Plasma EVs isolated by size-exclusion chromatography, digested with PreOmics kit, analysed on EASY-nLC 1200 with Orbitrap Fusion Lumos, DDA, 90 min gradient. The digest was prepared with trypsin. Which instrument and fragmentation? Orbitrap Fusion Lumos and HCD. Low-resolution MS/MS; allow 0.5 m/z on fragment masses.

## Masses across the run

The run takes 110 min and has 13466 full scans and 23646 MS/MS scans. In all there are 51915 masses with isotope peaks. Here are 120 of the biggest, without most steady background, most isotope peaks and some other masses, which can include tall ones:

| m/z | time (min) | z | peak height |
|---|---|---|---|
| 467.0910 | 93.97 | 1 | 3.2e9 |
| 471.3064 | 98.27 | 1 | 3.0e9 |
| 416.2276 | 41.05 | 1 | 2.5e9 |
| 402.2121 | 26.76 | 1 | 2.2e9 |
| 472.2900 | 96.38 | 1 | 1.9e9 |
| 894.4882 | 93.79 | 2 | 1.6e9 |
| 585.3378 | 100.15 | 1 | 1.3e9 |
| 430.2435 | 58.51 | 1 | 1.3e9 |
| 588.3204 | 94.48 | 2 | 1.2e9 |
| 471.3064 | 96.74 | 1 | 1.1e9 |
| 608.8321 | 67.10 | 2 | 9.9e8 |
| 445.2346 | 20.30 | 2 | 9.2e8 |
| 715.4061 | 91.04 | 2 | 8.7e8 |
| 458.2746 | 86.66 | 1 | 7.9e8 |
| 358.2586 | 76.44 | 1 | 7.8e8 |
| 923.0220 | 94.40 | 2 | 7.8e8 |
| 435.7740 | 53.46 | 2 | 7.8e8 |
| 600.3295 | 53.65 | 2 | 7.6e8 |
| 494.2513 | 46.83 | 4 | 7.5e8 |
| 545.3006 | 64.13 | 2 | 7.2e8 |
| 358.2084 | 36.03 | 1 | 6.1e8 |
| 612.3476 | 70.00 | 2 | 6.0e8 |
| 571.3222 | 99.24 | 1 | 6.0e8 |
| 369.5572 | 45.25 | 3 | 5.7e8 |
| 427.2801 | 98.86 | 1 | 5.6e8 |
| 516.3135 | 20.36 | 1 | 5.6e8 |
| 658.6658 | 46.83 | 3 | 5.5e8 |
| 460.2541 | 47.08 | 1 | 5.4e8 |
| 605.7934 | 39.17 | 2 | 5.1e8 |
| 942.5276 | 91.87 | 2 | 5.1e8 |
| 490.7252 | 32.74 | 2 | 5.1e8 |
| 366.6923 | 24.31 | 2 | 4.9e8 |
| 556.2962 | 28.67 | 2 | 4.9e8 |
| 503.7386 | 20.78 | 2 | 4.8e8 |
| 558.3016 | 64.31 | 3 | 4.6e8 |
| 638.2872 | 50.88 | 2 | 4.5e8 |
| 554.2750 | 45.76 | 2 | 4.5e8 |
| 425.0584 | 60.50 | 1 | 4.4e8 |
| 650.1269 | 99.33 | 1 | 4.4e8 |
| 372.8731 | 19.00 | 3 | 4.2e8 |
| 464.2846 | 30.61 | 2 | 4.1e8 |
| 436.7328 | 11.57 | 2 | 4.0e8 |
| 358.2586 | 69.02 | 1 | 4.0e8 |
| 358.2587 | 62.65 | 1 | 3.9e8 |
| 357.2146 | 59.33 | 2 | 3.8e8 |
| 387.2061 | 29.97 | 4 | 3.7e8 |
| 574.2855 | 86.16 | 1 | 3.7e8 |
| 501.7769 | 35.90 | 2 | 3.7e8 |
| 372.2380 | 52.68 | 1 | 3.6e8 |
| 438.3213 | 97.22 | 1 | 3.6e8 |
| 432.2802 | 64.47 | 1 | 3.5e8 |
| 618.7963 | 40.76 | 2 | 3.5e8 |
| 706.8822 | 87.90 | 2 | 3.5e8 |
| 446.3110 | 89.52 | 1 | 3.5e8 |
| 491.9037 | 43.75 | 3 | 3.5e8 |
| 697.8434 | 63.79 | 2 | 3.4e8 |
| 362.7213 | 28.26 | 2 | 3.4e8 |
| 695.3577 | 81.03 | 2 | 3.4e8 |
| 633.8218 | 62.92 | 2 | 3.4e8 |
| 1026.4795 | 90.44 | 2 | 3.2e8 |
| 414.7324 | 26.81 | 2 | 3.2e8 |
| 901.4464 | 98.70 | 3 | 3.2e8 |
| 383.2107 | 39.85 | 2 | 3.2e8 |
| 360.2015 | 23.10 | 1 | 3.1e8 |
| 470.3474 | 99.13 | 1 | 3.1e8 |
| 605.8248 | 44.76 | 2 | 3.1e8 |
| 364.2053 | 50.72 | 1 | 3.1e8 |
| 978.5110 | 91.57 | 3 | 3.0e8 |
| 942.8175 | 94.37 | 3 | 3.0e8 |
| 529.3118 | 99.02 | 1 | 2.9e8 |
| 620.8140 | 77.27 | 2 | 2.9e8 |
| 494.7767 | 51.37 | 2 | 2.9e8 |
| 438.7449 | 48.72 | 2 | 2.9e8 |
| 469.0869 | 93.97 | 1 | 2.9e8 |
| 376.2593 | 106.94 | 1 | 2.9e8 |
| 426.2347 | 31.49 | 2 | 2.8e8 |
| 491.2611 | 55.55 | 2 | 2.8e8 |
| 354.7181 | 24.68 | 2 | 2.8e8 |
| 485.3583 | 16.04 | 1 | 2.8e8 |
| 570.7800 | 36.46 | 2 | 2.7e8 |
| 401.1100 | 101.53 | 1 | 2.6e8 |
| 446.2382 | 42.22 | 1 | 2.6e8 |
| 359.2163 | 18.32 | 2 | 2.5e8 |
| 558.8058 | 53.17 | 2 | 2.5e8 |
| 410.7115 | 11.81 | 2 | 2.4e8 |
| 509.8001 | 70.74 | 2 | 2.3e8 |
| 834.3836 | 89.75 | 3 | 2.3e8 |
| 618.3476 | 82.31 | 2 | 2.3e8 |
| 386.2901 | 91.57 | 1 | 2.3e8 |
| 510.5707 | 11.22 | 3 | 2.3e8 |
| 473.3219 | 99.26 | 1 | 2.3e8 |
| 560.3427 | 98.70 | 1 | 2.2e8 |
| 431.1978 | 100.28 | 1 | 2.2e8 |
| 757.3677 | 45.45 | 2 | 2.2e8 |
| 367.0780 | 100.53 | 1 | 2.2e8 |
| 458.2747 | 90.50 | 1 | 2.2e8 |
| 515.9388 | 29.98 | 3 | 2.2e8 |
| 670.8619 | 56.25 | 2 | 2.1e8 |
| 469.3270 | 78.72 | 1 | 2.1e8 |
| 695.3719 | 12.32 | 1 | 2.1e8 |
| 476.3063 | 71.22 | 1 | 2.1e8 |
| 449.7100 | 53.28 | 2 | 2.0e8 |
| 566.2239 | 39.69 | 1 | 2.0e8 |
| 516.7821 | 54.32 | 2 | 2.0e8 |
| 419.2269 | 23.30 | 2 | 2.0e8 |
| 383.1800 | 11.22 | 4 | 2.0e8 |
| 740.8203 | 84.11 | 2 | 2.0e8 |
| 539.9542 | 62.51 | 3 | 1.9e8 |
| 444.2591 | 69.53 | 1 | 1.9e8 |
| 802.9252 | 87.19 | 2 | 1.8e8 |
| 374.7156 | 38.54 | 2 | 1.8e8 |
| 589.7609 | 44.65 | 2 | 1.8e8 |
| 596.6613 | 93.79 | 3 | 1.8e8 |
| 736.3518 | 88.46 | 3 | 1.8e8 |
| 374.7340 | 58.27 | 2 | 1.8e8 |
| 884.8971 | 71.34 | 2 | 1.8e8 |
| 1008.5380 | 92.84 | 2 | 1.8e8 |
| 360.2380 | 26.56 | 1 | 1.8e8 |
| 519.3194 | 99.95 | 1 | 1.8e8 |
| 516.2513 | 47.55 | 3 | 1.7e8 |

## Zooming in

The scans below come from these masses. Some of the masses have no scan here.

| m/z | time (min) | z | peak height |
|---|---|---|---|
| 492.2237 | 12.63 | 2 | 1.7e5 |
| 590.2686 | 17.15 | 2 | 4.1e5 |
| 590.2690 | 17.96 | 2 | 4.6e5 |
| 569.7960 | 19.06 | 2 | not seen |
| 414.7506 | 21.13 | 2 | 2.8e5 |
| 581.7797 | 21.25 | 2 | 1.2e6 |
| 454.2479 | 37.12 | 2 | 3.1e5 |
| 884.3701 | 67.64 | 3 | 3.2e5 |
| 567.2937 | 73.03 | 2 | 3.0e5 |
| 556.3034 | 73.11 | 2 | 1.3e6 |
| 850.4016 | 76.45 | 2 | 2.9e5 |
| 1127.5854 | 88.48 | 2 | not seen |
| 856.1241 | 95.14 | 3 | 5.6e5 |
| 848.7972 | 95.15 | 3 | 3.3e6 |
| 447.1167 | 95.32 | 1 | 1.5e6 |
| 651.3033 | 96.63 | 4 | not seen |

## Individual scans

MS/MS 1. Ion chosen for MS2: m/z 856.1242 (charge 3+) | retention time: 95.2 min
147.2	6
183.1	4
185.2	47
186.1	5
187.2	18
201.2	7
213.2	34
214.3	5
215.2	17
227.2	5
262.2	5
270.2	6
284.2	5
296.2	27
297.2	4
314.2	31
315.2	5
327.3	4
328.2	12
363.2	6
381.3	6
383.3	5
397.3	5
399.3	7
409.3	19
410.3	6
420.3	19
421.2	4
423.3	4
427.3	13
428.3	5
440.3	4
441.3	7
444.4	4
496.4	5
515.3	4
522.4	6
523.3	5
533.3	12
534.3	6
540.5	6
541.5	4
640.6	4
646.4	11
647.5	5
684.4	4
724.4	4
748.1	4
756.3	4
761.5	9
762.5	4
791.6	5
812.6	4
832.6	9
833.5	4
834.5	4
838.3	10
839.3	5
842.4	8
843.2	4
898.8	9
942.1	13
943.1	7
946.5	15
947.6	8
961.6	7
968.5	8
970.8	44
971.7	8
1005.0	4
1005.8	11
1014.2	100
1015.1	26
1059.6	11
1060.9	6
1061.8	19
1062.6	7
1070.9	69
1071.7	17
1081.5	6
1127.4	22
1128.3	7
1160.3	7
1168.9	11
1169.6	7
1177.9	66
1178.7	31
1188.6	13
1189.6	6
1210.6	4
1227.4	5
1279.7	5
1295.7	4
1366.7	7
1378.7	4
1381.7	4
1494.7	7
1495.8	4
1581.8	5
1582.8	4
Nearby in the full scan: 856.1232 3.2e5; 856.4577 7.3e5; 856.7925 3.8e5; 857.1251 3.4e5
Explained peaks: none made
Candidates: unknown

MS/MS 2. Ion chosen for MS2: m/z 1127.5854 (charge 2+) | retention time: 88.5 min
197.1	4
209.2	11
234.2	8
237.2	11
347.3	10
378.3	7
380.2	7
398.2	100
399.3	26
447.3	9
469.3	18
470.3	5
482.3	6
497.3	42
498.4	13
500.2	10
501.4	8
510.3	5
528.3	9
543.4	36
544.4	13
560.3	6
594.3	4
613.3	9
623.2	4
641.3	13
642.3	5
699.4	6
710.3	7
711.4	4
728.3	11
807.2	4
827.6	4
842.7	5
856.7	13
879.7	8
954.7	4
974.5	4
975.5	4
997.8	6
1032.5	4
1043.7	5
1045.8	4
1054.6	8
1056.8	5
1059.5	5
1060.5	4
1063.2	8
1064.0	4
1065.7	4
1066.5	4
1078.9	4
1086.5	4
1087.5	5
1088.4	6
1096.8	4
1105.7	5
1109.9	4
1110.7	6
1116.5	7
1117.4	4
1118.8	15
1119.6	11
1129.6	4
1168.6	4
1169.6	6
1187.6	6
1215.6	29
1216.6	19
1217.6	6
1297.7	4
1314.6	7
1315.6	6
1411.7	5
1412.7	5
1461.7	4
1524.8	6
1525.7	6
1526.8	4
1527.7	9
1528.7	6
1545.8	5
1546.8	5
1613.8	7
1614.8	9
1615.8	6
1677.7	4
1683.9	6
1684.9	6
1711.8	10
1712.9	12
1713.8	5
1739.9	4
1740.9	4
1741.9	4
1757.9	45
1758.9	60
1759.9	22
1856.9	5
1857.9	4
Explained peaks:
- y_2, 234.2
- y_3, 347.3
- b_3-H2O, 380.2
- b_3, 398.2
- b_3 13C, 399.3
- a_4, 469.3
- b_4, 497.3
- b_4 13C, 498.4
- y_5, 543.4
- y_5 13C, 544.4
- b_5, 594.3
- y_7, 699.4
- y_8, 827.6
- b_15^2, 856.7
- y_9, 974.5
- b_9, 1086.5
- precursor-H2O^2, 1118.8
- y_11, 1168.6
- y_12, 1297.7
- a_13 or y_14-H2O, 1527.7
- y_14, 1545.8
- y_14 13C, 1546.8
- b_15, 1711.8
- b_15 13C, 1712.9
- y_16-H2O, 1739.9
- y_16, 1757.9
- y_16 13C, 1758.9
- y_17, 1856.9
- y_17 13C, 1857.9
Candidates: {"FLHVPDTFEGHFQGVPVISK": "high, 99%"}

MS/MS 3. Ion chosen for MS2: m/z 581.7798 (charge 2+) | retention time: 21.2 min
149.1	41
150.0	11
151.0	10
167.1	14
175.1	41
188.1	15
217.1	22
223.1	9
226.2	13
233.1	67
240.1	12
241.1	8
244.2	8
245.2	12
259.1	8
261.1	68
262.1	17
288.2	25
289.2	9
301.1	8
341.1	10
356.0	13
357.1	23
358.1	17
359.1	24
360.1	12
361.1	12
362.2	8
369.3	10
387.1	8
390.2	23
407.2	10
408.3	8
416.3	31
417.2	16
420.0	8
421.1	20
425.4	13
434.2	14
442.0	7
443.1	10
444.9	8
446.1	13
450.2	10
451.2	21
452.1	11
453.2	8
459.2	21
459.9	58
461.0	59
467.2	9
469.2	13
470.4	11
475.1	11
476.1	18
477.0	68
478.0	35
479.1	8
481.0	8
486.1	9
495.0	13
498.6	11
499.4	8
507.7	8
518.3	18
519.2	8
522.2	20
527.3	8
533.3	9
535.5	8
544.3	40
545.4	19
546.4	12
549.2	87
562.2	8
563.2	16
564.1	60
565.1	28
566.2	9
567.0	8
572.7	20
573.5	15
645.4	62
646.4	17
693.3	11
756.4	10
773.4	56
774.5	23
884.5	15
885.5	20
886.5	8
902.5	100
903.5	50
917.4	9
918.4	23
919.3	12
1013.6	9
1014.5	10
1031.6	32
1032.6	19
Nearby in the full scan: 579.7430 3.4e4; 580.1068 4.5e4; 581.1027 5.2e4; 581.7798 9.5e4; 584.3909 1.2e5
Explained peaks:
- y_1, 175.1
- a_2, 233.1
- b_2-NH3, 244.2
- b_2, 261.1
- y_2, 288.2
- y_6^2, 387.1
- b_3, 390.2
- y_3, 416.3
- b_4, 518.3
- b_4 13C, 519.2
- y_4-NH3, 527.3
- y_4, 544.3
- y_4 13C, 545.4
- precursor-H2O^2, 572.7
- y_5, 645.4
- y_5 13C, 646.4
- y_6-NH3, 756.4
- y_6, 773.4
- y_6 13C, 774.5
- y_7, 902.5
- y_7 13C, 903.5
- y_8-NH3, 1014.5
- y_8, 1031.6
- y_8 13C, 1032.6
Candidates: {"MEEQTQQIR": "high, 99%"}

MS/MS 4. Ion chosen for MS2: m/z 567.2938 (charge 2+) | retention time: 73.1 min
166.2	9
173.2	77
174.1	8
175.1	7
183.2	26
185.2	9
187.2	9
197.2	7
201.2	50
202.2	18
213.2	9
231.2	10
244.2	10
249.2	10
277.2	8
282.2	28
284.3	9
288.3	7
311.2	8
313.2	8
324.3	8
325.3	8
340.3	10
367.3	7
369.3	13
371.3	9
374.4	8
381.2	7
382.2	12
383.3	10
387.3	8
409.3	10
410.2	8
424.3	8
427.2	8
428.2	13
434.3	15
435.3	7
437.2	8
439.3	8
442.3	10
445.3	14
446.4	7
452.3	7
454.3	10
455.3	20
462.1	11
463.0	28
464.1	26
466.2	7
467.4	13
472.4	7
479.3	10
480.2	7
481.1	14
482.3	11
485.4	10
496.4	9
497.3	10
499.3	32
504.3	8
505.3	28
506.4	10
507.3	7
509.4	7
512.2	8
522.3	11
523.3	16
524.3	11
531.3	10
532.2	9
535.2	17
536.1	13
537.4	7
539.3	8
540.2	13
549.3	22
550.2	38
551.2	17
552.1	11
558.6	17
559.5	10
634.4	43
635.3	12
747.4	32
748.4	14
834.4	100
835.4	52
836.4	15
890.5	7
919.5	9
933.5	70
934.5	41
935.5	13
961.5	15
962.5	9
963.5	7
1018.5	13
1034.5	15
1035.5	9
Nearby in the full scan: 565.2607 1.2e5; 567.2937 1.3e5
Explained peaks: none made
Candidates: no peptide assigned

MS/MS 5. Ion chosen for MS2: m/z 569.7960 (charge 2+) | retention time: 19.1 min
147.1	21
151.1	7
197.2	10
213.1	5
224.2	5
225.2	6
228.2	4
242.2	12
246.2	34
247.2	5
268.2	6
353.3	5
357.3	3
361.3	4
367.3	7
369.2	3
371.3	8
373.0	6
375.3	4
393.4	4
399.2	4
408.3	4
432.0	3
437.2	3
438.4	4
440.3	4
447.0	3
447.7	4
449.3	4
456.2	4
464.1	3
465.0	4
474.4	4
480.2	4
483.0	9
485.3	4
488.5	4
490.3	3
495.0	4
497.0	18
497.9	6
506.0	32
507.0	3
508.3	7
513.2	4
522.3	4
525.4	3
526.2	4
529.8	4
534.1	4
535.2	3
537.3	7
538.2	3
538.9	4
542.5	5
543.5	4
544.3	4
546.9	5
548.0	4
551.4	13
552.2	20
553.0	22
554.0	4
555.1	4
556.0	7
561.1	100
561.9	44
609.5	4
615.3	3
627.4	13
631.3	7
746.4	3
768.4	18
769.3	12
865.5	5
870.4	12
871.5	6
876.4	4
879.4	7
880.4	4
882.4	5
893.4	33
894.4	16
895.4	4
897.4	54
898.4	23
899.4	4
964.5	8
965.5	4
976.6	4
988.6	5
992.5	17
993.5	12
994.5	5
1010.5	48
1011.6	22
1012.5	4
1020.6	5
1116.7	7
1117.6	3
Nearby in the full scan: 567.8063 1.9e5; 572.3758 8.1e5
Explained peaks:
- y_1, 147.1
- b_2-H2O, 224.2
- b_2-NH3, 225.2
- y_2-H2O, 228.2
- b_2, 242.2
- y_2, 246.2
- b_3, 393.4
- b_8^2 or y_8-H2O^2, 497.0
- y_8^2, 506.0
- y_4, 522.3
- precursor-H2O^2, 561.1
- a_7, 865.5
- b_7-NH3, 876.4
- y_7-H2O, 879.4
- b_7, 893.4
- b_7 13C, 894.4
- y_7, 897.4
- y_7 13C, 898.4
- b_8, 992.5
- y_8, 1010.5
- y_8 13C, 1011.6
Candidates: {"KIEHSFEVK, carrying a sodium ion in place of a proton (+21.982 Da) at an undetermined site": "fairly high, 90%"}

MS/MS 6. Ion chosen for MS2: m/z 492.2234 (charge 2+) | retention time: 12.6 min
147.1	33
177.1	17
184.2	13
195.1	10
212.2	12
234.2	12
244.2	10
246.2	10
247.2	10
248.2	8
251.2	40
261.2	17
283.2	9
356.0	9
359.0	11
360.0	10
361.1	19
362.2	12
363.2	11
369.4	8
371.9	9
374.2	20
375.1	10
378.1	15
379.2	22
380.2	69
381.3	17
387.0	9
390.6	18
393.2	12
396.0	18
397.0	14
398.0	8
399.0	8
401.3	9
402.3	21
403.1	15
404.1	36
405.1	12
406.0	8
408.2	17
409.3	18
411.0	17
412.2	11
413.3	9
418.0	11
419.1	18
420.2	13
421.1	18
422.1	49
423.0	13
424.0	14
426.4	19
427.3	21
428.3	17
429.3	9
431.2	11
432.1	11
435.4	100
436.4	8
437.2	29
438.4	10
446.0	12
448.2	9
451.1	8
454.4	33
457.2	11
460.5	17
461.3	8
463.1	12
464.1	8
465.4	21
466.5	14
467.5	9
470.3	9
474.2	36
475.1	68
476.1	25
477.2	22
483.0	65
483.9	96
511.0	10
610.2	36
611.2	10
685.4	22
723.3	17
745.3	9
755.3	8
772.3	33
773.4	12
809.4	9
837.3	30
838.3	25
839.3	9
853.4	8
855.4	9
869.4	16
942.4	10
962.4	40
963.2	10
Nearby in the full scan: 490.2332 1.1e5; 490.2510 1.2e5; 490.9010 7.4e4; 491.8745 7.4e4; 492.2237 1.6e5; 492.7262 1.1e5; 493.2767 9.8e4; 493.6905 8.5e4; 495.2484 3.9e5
Explained peaks:
- y_1, 147.1
- a_2, 184.2
- b_2-NH3, 195.1
- b_2, 212.2
- y_2, 261.2
- y_3, 374.2
- y_8^2, 435.4
- precursor-H2O^2, 483.0
- b_6, 610.2
- b_6 13C, 611.2
- y_6, 685.4
- b_7, 723.3
- y_7-NH3, 755.3
- y_7, 772.3
- y_7 13C, 773.4
- b_8, 837.3
- y_8, 869.4
Candidates: {"NPSSSDINK with a sodium ion in place of a proton (+21.982 Da) (unlocalised)": "fairly high, 90%"}

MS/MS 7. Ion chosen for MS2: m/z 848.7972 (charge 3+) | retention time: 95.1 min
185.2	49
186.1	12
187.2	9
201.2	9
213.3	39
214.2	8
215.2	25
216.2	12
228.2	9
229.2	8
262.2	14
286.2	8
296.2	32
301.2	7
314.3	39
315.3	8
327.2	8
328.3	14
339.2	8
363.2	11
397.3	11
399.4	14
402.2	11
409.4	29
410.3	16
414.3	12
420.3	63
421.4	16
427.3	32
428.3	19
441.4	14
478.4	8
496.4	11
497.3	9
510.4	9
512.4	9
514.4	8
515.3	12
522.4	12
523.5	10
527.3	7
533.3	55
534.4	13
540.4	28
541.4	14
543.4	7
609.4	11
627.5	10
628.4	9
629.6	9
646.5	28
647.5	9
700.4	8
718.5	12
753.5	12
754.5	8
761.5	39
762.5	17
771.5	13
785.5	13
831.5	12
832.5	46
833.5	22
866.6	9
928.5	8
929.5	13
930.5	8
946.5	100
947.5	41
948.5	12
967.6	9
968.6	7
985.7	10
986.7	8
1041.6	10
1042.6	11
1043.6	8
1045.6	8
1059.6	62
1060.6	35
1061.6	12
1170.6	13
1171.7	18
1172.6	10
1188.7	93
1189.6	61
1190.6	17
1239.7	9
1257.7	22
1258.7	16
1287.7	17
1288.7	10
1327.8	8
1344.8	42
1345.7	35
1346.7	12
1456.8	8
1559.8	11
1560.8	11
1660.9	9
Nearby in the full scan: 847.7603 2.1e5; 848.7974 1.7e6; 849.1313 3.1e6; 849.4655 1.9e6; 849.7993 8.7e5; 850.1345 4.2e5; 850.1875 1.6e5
Explained peaks:
- a_2, 185.2
- b_2, 213.3
- y_2, 262.2
- a_3, 286.2
- b_3-H2O, 296.2
- b_3, 314.3
- y_3, 363.2
- a_4, 399.4
- y_4-H2O, 402.2
- b_4-H2O, 409.4
- y_4, 420.3
- y_4 13C, 421.4
- b_4, 427.3
- a_5, 512.4
- y_5-H2O, 515.3
- b_5-H2O, 522.4
- y_5, 533.3
- y_5 13C, 534.4
- b_5, 540.4
- b_6-H2O, 609.4
- b_6, 627.5
- y_6, 646.5
- y_6 13C, 647.5
- b_8-H2O, 753.5
- b_8-H2O 13C, 754.5
- y_7, 761.5
- y_7 13C, 762.5
- b_8, 771.5
- y_8, 832.5
- y_8 13C, 833.5
- b_9-H2O, 866.6
- y_9-H2O, 928.5
- y_9-NH3, 929.5
- y_9-NH3 13C, 930.5
- y_9, 946.5
- y_9 13C, 947.5
- b_10-H2O, 967.6
- b_10, 985.7
- b_10 13C, 986.7
- y_10-H2O, 1041.6
- y_10-NH3, 1042.6
- y_10-NH3 13C, 1043.6
- y_10, 1059.6
- y_10 13C, 1060.6
- y_11-H2O, 1170.6
- y_11, 1188.7
- y_11 13C, 1189.6
- b_13-H2O, 1239.7
- b_13, 1257.7
- b_13 13C, 1258.7
- y_12, 1287.7
- y_12 13C, 1288.7
- y_13, 1344.8
- y_13 13C, 1345.7
- y_15, 1559.8
- y_15 13C, 1560.8
- y_16, 1660.9
Candidates: {"LVTLLSGSLTSQGVELNADILGTDK": "high, 99%"}

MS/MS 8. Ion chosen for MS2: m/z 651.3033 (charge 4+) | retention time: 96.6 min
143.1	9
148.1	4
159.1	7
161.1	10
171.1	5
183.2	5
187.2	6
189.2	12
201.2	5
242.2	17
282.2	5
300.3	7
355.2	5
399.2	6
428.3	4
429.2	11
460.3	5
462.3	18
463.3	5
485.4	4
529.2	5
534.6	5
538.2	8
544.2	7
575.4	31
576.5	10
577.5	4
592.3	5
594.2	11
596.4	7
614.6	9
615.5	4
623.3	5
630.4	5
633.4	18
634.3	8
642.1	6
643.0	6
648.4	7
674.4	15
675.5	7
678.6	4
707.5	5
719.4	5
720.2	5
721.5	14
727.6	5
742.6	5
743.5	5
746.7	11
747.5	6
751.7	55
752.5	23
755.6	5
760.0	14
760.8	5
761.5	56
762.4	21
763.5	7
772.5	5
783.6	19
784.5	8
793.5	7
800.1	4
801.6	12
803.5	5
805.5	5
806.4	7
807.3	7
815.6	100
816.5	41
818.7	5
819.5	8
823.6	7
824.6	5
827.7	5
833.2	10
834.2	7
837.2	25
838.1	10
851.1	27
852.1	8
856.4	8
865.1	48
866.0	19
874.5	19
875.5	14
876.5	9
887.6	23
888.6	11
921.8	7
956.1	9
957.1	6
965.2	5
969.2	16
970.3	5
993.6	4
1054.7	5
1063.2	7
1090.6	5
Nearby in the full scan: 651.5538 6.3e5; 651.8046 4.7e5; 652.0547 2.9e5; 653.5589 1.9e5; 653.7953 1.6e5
Explained peaks:
- y_1, 148.1
- a_2, 161.1
- b_2-H2O, 171.1
- b_2, 189.2
- b_3-H2O, 242.2
- b_5-H2O, 460.3
- y_4, 462.3
- y_4 13C, 463.3
- y_5, 575.4
- y_5 13C, 576.5
- y_6, 674.4
- y_6 13C, 675.5
- b_14^2 or y_13^2, 751.7
- y_7, 761.5
- y_7 13C, 762.4
- b_15^2, 815.6
- y_15^2, 837.2
- b_16^2, 865.1
- y_8, 874.5
- y_16^2, 887.6
- b_18-H2O^2, 956.1
- y_17^2, 969.2
Candidates: {"STAAM(+15.99)STYTGIFTDQVLSVLKGEE with a calcium ion in place of two protons (+37.947 Da) (unlocalised)": "fairly high, 90%"}

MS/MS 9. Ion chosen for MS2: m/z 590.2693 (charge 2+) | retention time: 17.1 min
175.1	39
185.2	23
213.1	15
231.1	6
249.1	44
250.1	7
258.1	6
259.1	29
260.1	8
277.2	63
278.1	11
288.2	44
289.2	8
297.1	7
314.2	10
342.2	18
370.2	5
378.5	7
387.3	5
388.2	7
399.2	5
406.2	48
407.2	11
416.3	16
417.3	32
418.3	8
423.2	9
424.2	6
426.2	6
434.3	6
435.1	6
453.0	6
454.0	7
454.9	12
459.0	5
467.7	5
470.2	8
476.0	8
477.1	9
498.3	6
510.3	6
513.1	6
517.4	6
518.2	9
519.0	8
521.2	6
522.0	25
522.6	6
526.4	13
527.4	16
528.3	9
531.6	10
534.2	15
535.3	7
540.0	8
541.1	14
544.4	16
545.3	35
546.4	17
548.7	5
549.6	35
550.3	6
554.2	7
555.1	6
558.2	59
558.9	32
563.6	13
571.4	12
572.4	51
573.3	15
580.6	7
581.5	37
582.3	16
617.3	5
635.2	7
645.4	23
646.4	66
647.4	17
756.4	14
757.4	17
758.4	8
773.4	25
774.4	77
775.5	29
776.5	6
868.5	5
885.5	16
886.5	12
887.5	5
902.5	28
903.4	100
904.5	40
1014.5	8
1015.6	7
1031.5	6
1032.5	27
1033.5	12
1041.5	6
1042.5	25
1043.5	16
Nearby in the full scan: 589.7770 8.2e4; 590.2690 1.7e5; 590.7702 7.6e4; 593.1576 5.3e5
Explained peaks:
- y_1, 175.1
- a_2, 249.1
- b_2-H2O, 259.1
- b_2, 277.2
- y_2, 288.2
- b_3-H2O, 388.2
- y_3-H2O, 399.2
- b_3, 406.2
- b_3 13C, 407.2
- y_3, 417.3
- y_3 13C, 418.3
- b_4, 534.2
- y_4, 545.3
- y_4 13C, 546.4
- precursor-H2O^2, 581.5
- b_5-H2O, 617.3
- b_5, 635.2
- y_5, 646.4
- y_5 13C, 647.4
- y_6-H2O, 756.4
- y_6-NH3, 757.4
- y_6-NH3 13C, 758.4
- y_6, 774.4
- y_6 13C, 775.5
- y_7, 903.4
- y_7 13C, 904.5
- y_8-H2O, 1014.5
- y_8, 1032.5
- y_8 13C, 1033.5
Candidates: {"M(+15.99)EEQTQQ(+0.98)IR": "medium, 65%", "M(+15.99)EEQTQ(+0.98)QIR": "very low, 35%"}
Same sequence; the site is what is uncertain.

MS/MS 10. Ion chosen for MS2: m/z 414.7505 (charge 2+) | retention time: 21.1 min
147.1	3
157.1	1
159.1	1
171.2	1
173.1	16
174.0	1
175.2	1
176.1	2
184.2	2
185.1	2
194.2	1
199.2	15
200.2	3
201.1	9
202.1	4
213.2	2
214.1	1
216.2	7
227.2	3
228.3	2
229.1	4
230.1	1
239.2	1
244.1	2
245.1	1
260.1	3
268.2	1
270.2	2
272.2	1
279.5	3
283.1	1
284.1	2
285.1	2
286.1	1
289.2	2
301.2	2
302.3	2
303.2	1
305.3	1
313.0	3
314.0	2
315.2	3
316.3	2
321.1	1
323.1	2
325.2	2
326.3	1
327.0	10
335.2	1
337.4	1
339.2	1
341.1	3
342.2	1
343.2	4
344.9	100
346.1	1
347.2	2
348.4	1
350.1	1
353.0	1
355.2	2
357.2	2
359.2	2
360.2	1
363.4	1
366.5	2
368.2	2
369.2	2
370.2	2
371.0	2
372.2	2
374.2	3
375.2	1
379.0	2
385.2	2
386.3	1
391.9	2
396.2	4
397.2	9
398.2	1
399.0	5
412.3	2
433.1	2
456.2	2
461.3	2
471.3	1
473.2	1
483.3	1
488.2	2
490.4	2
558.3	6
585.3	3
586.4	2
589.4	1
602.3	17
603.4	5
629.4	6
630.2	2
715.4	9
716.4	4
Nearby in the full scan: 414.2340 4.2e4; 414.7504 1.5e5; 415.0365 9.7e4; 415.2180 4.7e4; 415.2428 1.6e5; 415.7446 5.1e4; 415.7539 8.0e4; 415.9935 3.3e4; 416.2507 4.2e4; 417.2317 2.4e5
Explained peaks:
- y_1, 147.1
- a_2, 199.2
- b_2, 227.2
- y_2, 260.1
- y_3, 374.2
- y_5-NH3, 585.3
- y_5, 602.3
- y_5 13C, 603.4
- y_6, 715.4
- y_6 13C, 716.4
Candidates: {"IINNNLK": "fairly high, 90%"}

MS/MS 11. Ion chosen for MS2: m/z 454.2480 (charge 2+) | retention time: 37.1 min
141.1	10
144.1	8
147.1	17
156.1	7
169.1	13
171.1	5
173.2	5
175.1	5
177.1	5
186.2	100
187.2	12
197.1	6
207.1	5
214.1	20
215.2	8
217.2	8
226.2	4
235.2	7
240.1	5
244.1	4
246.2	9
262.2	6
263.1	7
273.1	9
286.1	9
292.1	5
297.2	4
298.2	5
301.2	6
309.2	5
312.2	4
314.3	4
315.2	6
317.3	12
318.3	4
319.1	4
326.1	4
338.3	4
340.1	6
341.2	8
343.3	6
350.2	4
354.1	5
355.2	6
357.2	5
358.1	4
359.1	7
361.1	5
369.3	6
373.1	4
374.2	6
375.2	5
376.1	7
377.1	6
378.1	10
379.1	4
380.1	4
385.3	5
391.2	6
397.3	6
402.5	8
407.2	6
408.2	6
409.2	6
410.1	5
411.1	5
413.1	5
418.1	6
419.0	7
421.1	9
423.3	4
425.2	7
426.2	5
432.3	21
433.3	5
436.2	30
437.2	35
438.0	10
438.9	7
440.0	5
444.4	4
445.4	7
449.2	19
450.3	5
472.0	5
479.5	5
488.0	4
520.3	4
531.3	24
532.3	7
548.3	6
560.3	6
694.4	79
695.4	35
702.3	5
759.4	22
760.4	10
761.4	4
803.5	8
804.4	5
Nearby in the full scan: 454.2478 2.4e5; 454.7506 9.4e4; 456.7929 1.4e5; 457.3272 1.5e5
Explained peaks:
- y_1, 147.1
- a_2, 186.2
- b_2-NH3, 197.1
- b_2, 214.1
- y_2, 246.2
- y_3, 317.3
- y_4, 432.3
- y_4 13C, 433.3
- y_5, 531.3
- y_5 13C, 532.3
- y_6, 694.4
- y_6 13C, 695.4
Candidates: {"NVYVDAVK": "high, 99%"}

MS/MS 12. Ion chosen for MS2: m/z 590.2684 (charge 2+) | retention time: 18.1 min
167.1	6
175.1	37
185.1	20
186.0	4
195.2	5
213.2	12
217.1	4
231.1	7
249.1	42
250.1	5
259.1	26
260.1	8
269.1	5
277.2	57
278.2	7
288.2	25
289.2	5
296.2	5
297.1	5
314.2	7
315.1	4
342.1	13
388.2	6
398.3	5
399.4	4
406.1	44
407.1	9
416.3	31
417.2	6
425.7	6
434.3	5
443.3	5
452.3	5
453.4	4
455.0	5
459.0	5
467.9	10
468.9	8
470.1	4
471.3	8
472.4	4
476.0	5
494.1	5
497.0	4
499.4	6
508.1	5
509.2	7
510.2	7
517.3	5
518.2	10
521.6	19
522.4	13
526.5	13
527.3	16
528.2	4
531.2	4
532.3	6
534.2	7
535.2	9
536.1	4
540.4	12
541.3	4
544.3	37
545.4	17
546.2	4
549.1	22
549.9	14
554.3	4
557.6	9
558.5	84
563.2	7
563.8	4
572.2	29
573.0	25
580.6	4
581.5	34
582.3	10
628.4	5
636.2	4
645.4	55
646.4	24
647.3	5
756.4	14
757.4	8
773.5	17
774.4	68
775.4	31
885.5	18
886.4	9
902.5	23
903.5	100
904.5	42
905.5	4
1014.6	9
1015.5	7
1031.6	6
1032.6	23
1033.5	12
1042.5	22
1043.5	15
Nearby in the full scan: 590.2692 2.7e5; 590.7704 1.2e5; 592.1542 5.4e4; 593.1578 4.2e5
Compared with scan 3, this peptide measures about 16.98 Da heavier. Recurring here: scan 3's y_1, y_2, y_3, y_4 and y_5. Moved by the same mass: that scan's b_4 to 535.2.
Explained peaks:
- y_1, 175.1
- a_2, 249.1
- b_2-H2O, 259.1
- b_2, 277.2
- y_2, 288.2
- b_3-H2O, 388.2
- y_3-H2O, 398.3
- b_3, 406.1
- b_3 13C, 407.1
- y_3, 416.3
- y_3 13C, 417.2
- y_7^2, 452.3
- b_4-NH3, 518.2
- y_4-NH3, 527.3
- y_4-NH3 13C, 528.2
- b_4, 535.2
- b_4 13C, 536.1
- y_4, 544.3
- y_4 13C, 545.4
- precursor-H2O^2, 581.5
- y_5-NH3, 628.4
- b_5, 636.2
- y_5, 645.4
- y_5 13C, 646.4
- y_6-H2O, 756.4
- y_6, 774.4
- y_6 13C, 775.4
- y_7-H2O, 885.5
- y_7, 903.5
- y_7 13C, 904.5
- y_8, 1032.6
- y_8 13C, 1033.5
Candidates: {"M(+15.99)EEQ(+0.98)TQQIR": "high, 98%"}

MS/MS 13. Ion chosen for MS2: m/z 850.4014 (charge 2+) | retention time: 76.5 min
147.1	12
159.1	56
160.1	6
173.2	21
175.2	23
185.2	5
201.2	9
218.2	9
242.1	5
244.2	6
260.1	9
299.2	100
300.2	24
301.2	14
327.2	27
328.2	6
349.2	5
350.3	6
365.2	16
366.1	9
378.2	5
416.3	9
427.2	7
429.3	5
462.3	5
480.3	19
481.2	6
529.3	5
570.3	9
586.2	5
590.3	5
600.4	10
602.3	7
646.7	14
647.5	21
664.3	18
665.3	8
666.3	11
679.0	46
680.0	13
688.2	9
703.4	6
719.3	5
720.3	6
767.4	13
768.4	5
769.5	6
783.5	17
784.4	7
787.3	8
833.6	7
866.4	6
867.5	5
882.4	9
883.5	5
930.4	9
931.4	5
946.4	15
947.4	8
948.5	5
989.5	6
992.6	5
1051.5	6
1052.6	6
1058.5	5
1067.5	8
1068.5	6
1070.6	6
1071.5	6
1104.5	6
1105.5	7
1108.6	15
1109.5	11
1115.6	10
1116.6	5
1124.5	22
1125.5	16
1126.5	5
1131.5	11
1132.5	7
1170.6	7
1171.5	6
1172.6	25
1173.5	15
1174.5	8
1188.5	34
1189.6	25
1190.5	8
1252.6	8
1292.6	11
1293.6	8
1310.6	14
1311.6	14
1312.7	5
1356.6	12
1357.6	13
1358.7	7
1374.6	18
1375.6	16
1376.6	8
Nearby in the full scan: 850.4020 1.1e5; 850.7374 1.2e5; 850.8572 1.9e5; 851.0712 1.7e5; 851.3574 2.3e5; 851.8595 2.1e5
Explained peaks: none made
Candidates: no reliable match

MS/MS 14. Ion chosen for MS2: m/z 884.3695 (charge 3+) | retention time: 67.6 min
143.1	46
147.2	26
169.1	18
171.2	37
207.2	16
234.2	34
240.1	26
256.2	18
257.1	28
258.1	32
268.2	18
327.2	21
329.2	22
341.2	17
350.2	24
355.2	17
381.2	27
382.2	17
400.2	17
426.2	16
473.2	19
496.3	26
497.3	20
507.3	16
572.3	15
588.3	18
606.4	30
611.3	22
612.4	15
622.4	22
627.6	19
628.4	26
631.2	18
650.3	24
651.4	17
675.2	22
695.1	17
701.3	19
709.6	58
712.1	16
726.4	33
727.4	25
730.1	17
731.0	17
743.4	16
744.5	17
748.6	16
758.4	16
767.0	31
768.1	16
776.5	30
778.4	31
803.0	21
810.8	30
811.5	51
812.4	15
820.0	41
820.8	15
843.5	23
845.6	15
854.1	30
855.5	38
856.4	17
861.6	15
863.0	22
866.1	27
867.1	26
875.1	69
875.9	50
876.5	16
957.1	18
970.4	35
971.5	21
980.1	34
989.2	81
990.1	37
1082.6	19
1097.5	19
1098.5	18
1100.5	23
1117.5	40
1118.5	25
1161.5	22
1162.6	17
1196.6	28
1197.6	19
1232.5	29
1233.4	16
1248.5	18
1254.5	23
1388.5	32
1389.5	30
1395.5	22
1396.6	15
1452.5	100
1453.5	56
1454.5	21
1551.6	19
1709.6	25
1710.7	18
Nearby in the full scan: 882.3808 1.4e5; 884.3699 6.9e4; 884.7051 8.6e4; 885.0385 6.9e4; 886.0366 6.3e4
Explained peaks:
- a_2, 143.1
- y_1, 147.2
- b_2, 171.2
- y_2, 234.2
- b_3, 258.1
- b_4-H2O, 341.2
- y_3, 381.2
- y_4, 496.3
- b_7, 588.3
- y_5, 611.3
- y_6, 726.4
- a_9, 744.5
- y_13^2, 776.5
- b_10, 843.5
- y_15^2 or y_7, 855.5
- y_8, 970.4
- y_8 13C, 971.5
- y_18^2, 989.2
- b_13-H2O, 1082.6
- b_13 or y_9-NH3, 1100.5
- y_9, 1117.5
- y_9 13C, 1118.5
- y_10, 1232.5
- y_10 13C, 1233.4
- y_11, 1395.5
- y_11 13C, 1396.6
- y_12, 1452.5
- y_12 13C, 1453.5
- y_13, 1551.6
- y_15, 1709.6
- y_15 13C, 1710.7
Candidates: {"GISTSAASPAVGTVGM(+31.99)DM(+15.99)DEDDDFSK": "fairly high, 85%"}

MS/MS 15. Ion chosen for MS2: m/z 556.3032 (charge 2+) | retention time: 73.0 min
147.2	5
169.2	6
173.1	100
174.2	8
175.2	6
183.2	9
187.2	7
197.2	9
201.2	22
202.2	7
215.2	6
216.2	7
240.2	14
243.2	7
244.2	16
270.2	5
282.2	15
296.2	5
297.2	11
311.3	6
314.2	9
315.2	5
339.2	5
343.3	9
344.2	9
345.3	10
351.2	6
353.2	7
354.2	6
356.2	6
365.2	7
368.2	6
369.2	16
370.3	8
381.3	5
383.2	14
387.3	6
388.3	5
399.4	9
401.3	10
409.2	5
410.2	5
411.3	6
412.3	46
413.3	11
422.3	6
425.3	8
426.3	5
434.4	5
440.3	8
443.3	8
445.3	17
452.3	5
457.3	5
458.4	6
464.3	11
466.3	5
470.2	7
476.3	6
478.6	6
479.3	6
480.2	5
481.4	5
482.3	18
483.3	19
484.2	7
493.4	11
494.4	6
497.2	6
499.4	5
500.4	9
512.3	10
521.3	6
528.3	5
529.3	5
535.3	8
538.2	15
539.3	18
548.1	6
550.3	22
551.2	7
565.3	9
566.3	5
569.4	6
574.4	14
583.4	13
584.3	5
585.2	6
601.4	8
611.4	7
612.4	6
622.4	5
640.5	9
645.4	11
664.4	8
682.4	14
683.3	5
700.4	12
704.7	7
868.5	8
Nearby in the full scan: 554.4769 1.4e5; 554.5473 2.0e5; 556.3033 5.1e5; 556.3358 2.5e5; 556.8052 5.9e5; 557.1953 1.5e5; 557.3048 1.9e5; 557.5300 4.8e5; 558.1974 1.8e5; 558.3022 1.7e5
Explained peaks:
- y_2, 173.1
- b_2-H2O, 183.2
- b_2, 201.2
- y_3, 244.2
- b_3-H2O, 282.2
- y_4-H2O, 297.2
- y_4, 315.2
- b_4-H2O, 369.2
- b_4, 387.3
- y_5, 412.3
- y_5 13C, 413.3
- b_5-H2O, 482.3
- y_6, 483.3
- y_6 13C, 484.2
- b_5, 500.4
- b_6-H2O, 611.4
- b_7-H2O, 682.4
- b_7-H2O 13C, 683.3
- b_7, 700.4
- b_9, 868.5
Candidates: {"VTVSIEAPAAGP": "high, 99%"}

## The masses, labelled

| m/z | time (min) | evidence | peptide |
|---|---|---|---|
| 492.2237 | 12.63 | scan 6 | NPSSSDINK with a sodium ion in place of a proton (+21.982 Da); the site is not settled |
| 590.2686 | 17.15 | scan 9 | M(+15.99)EEQTQQ(+0.98)IR (site uncertain) |
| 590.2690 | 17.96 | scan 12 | M(+15.99)EEQ(+0.98)TQQIR |
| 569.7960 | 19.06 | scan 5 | KIEHSFEVK + a sodium ion in place of a proton (+21.982 Da) (site open) |
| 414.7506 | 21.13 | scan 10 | IINNNLK |
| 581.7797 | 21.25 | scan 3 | MEEQTQQIR |
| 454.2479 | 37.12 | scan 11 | NVYVDAVK |
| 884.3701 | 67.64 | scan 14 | GISTSAASPAVGTVGM(+31.99)DM(+15.99)DEDDDFSK |
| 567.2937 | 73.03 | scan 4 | unknown |
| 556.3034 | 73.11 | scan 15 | VTVSIEAPAAGP |
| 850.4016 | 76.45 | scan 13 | unknown |
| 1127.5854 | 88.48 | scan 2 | FLHVPDTFEGHFQGVPVISK |
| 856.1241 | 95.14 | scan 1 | unknown |
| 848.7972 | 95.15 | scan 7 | LVTLLSGSLTSQGVELNADILGTDK |
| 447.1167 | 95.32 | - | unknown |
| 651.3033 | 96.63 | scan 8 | STAAM(+15.99)STYTGIFTDQVLSVLKGEE + a calcium ion in place of two protons (+37.947 Da) (site open) |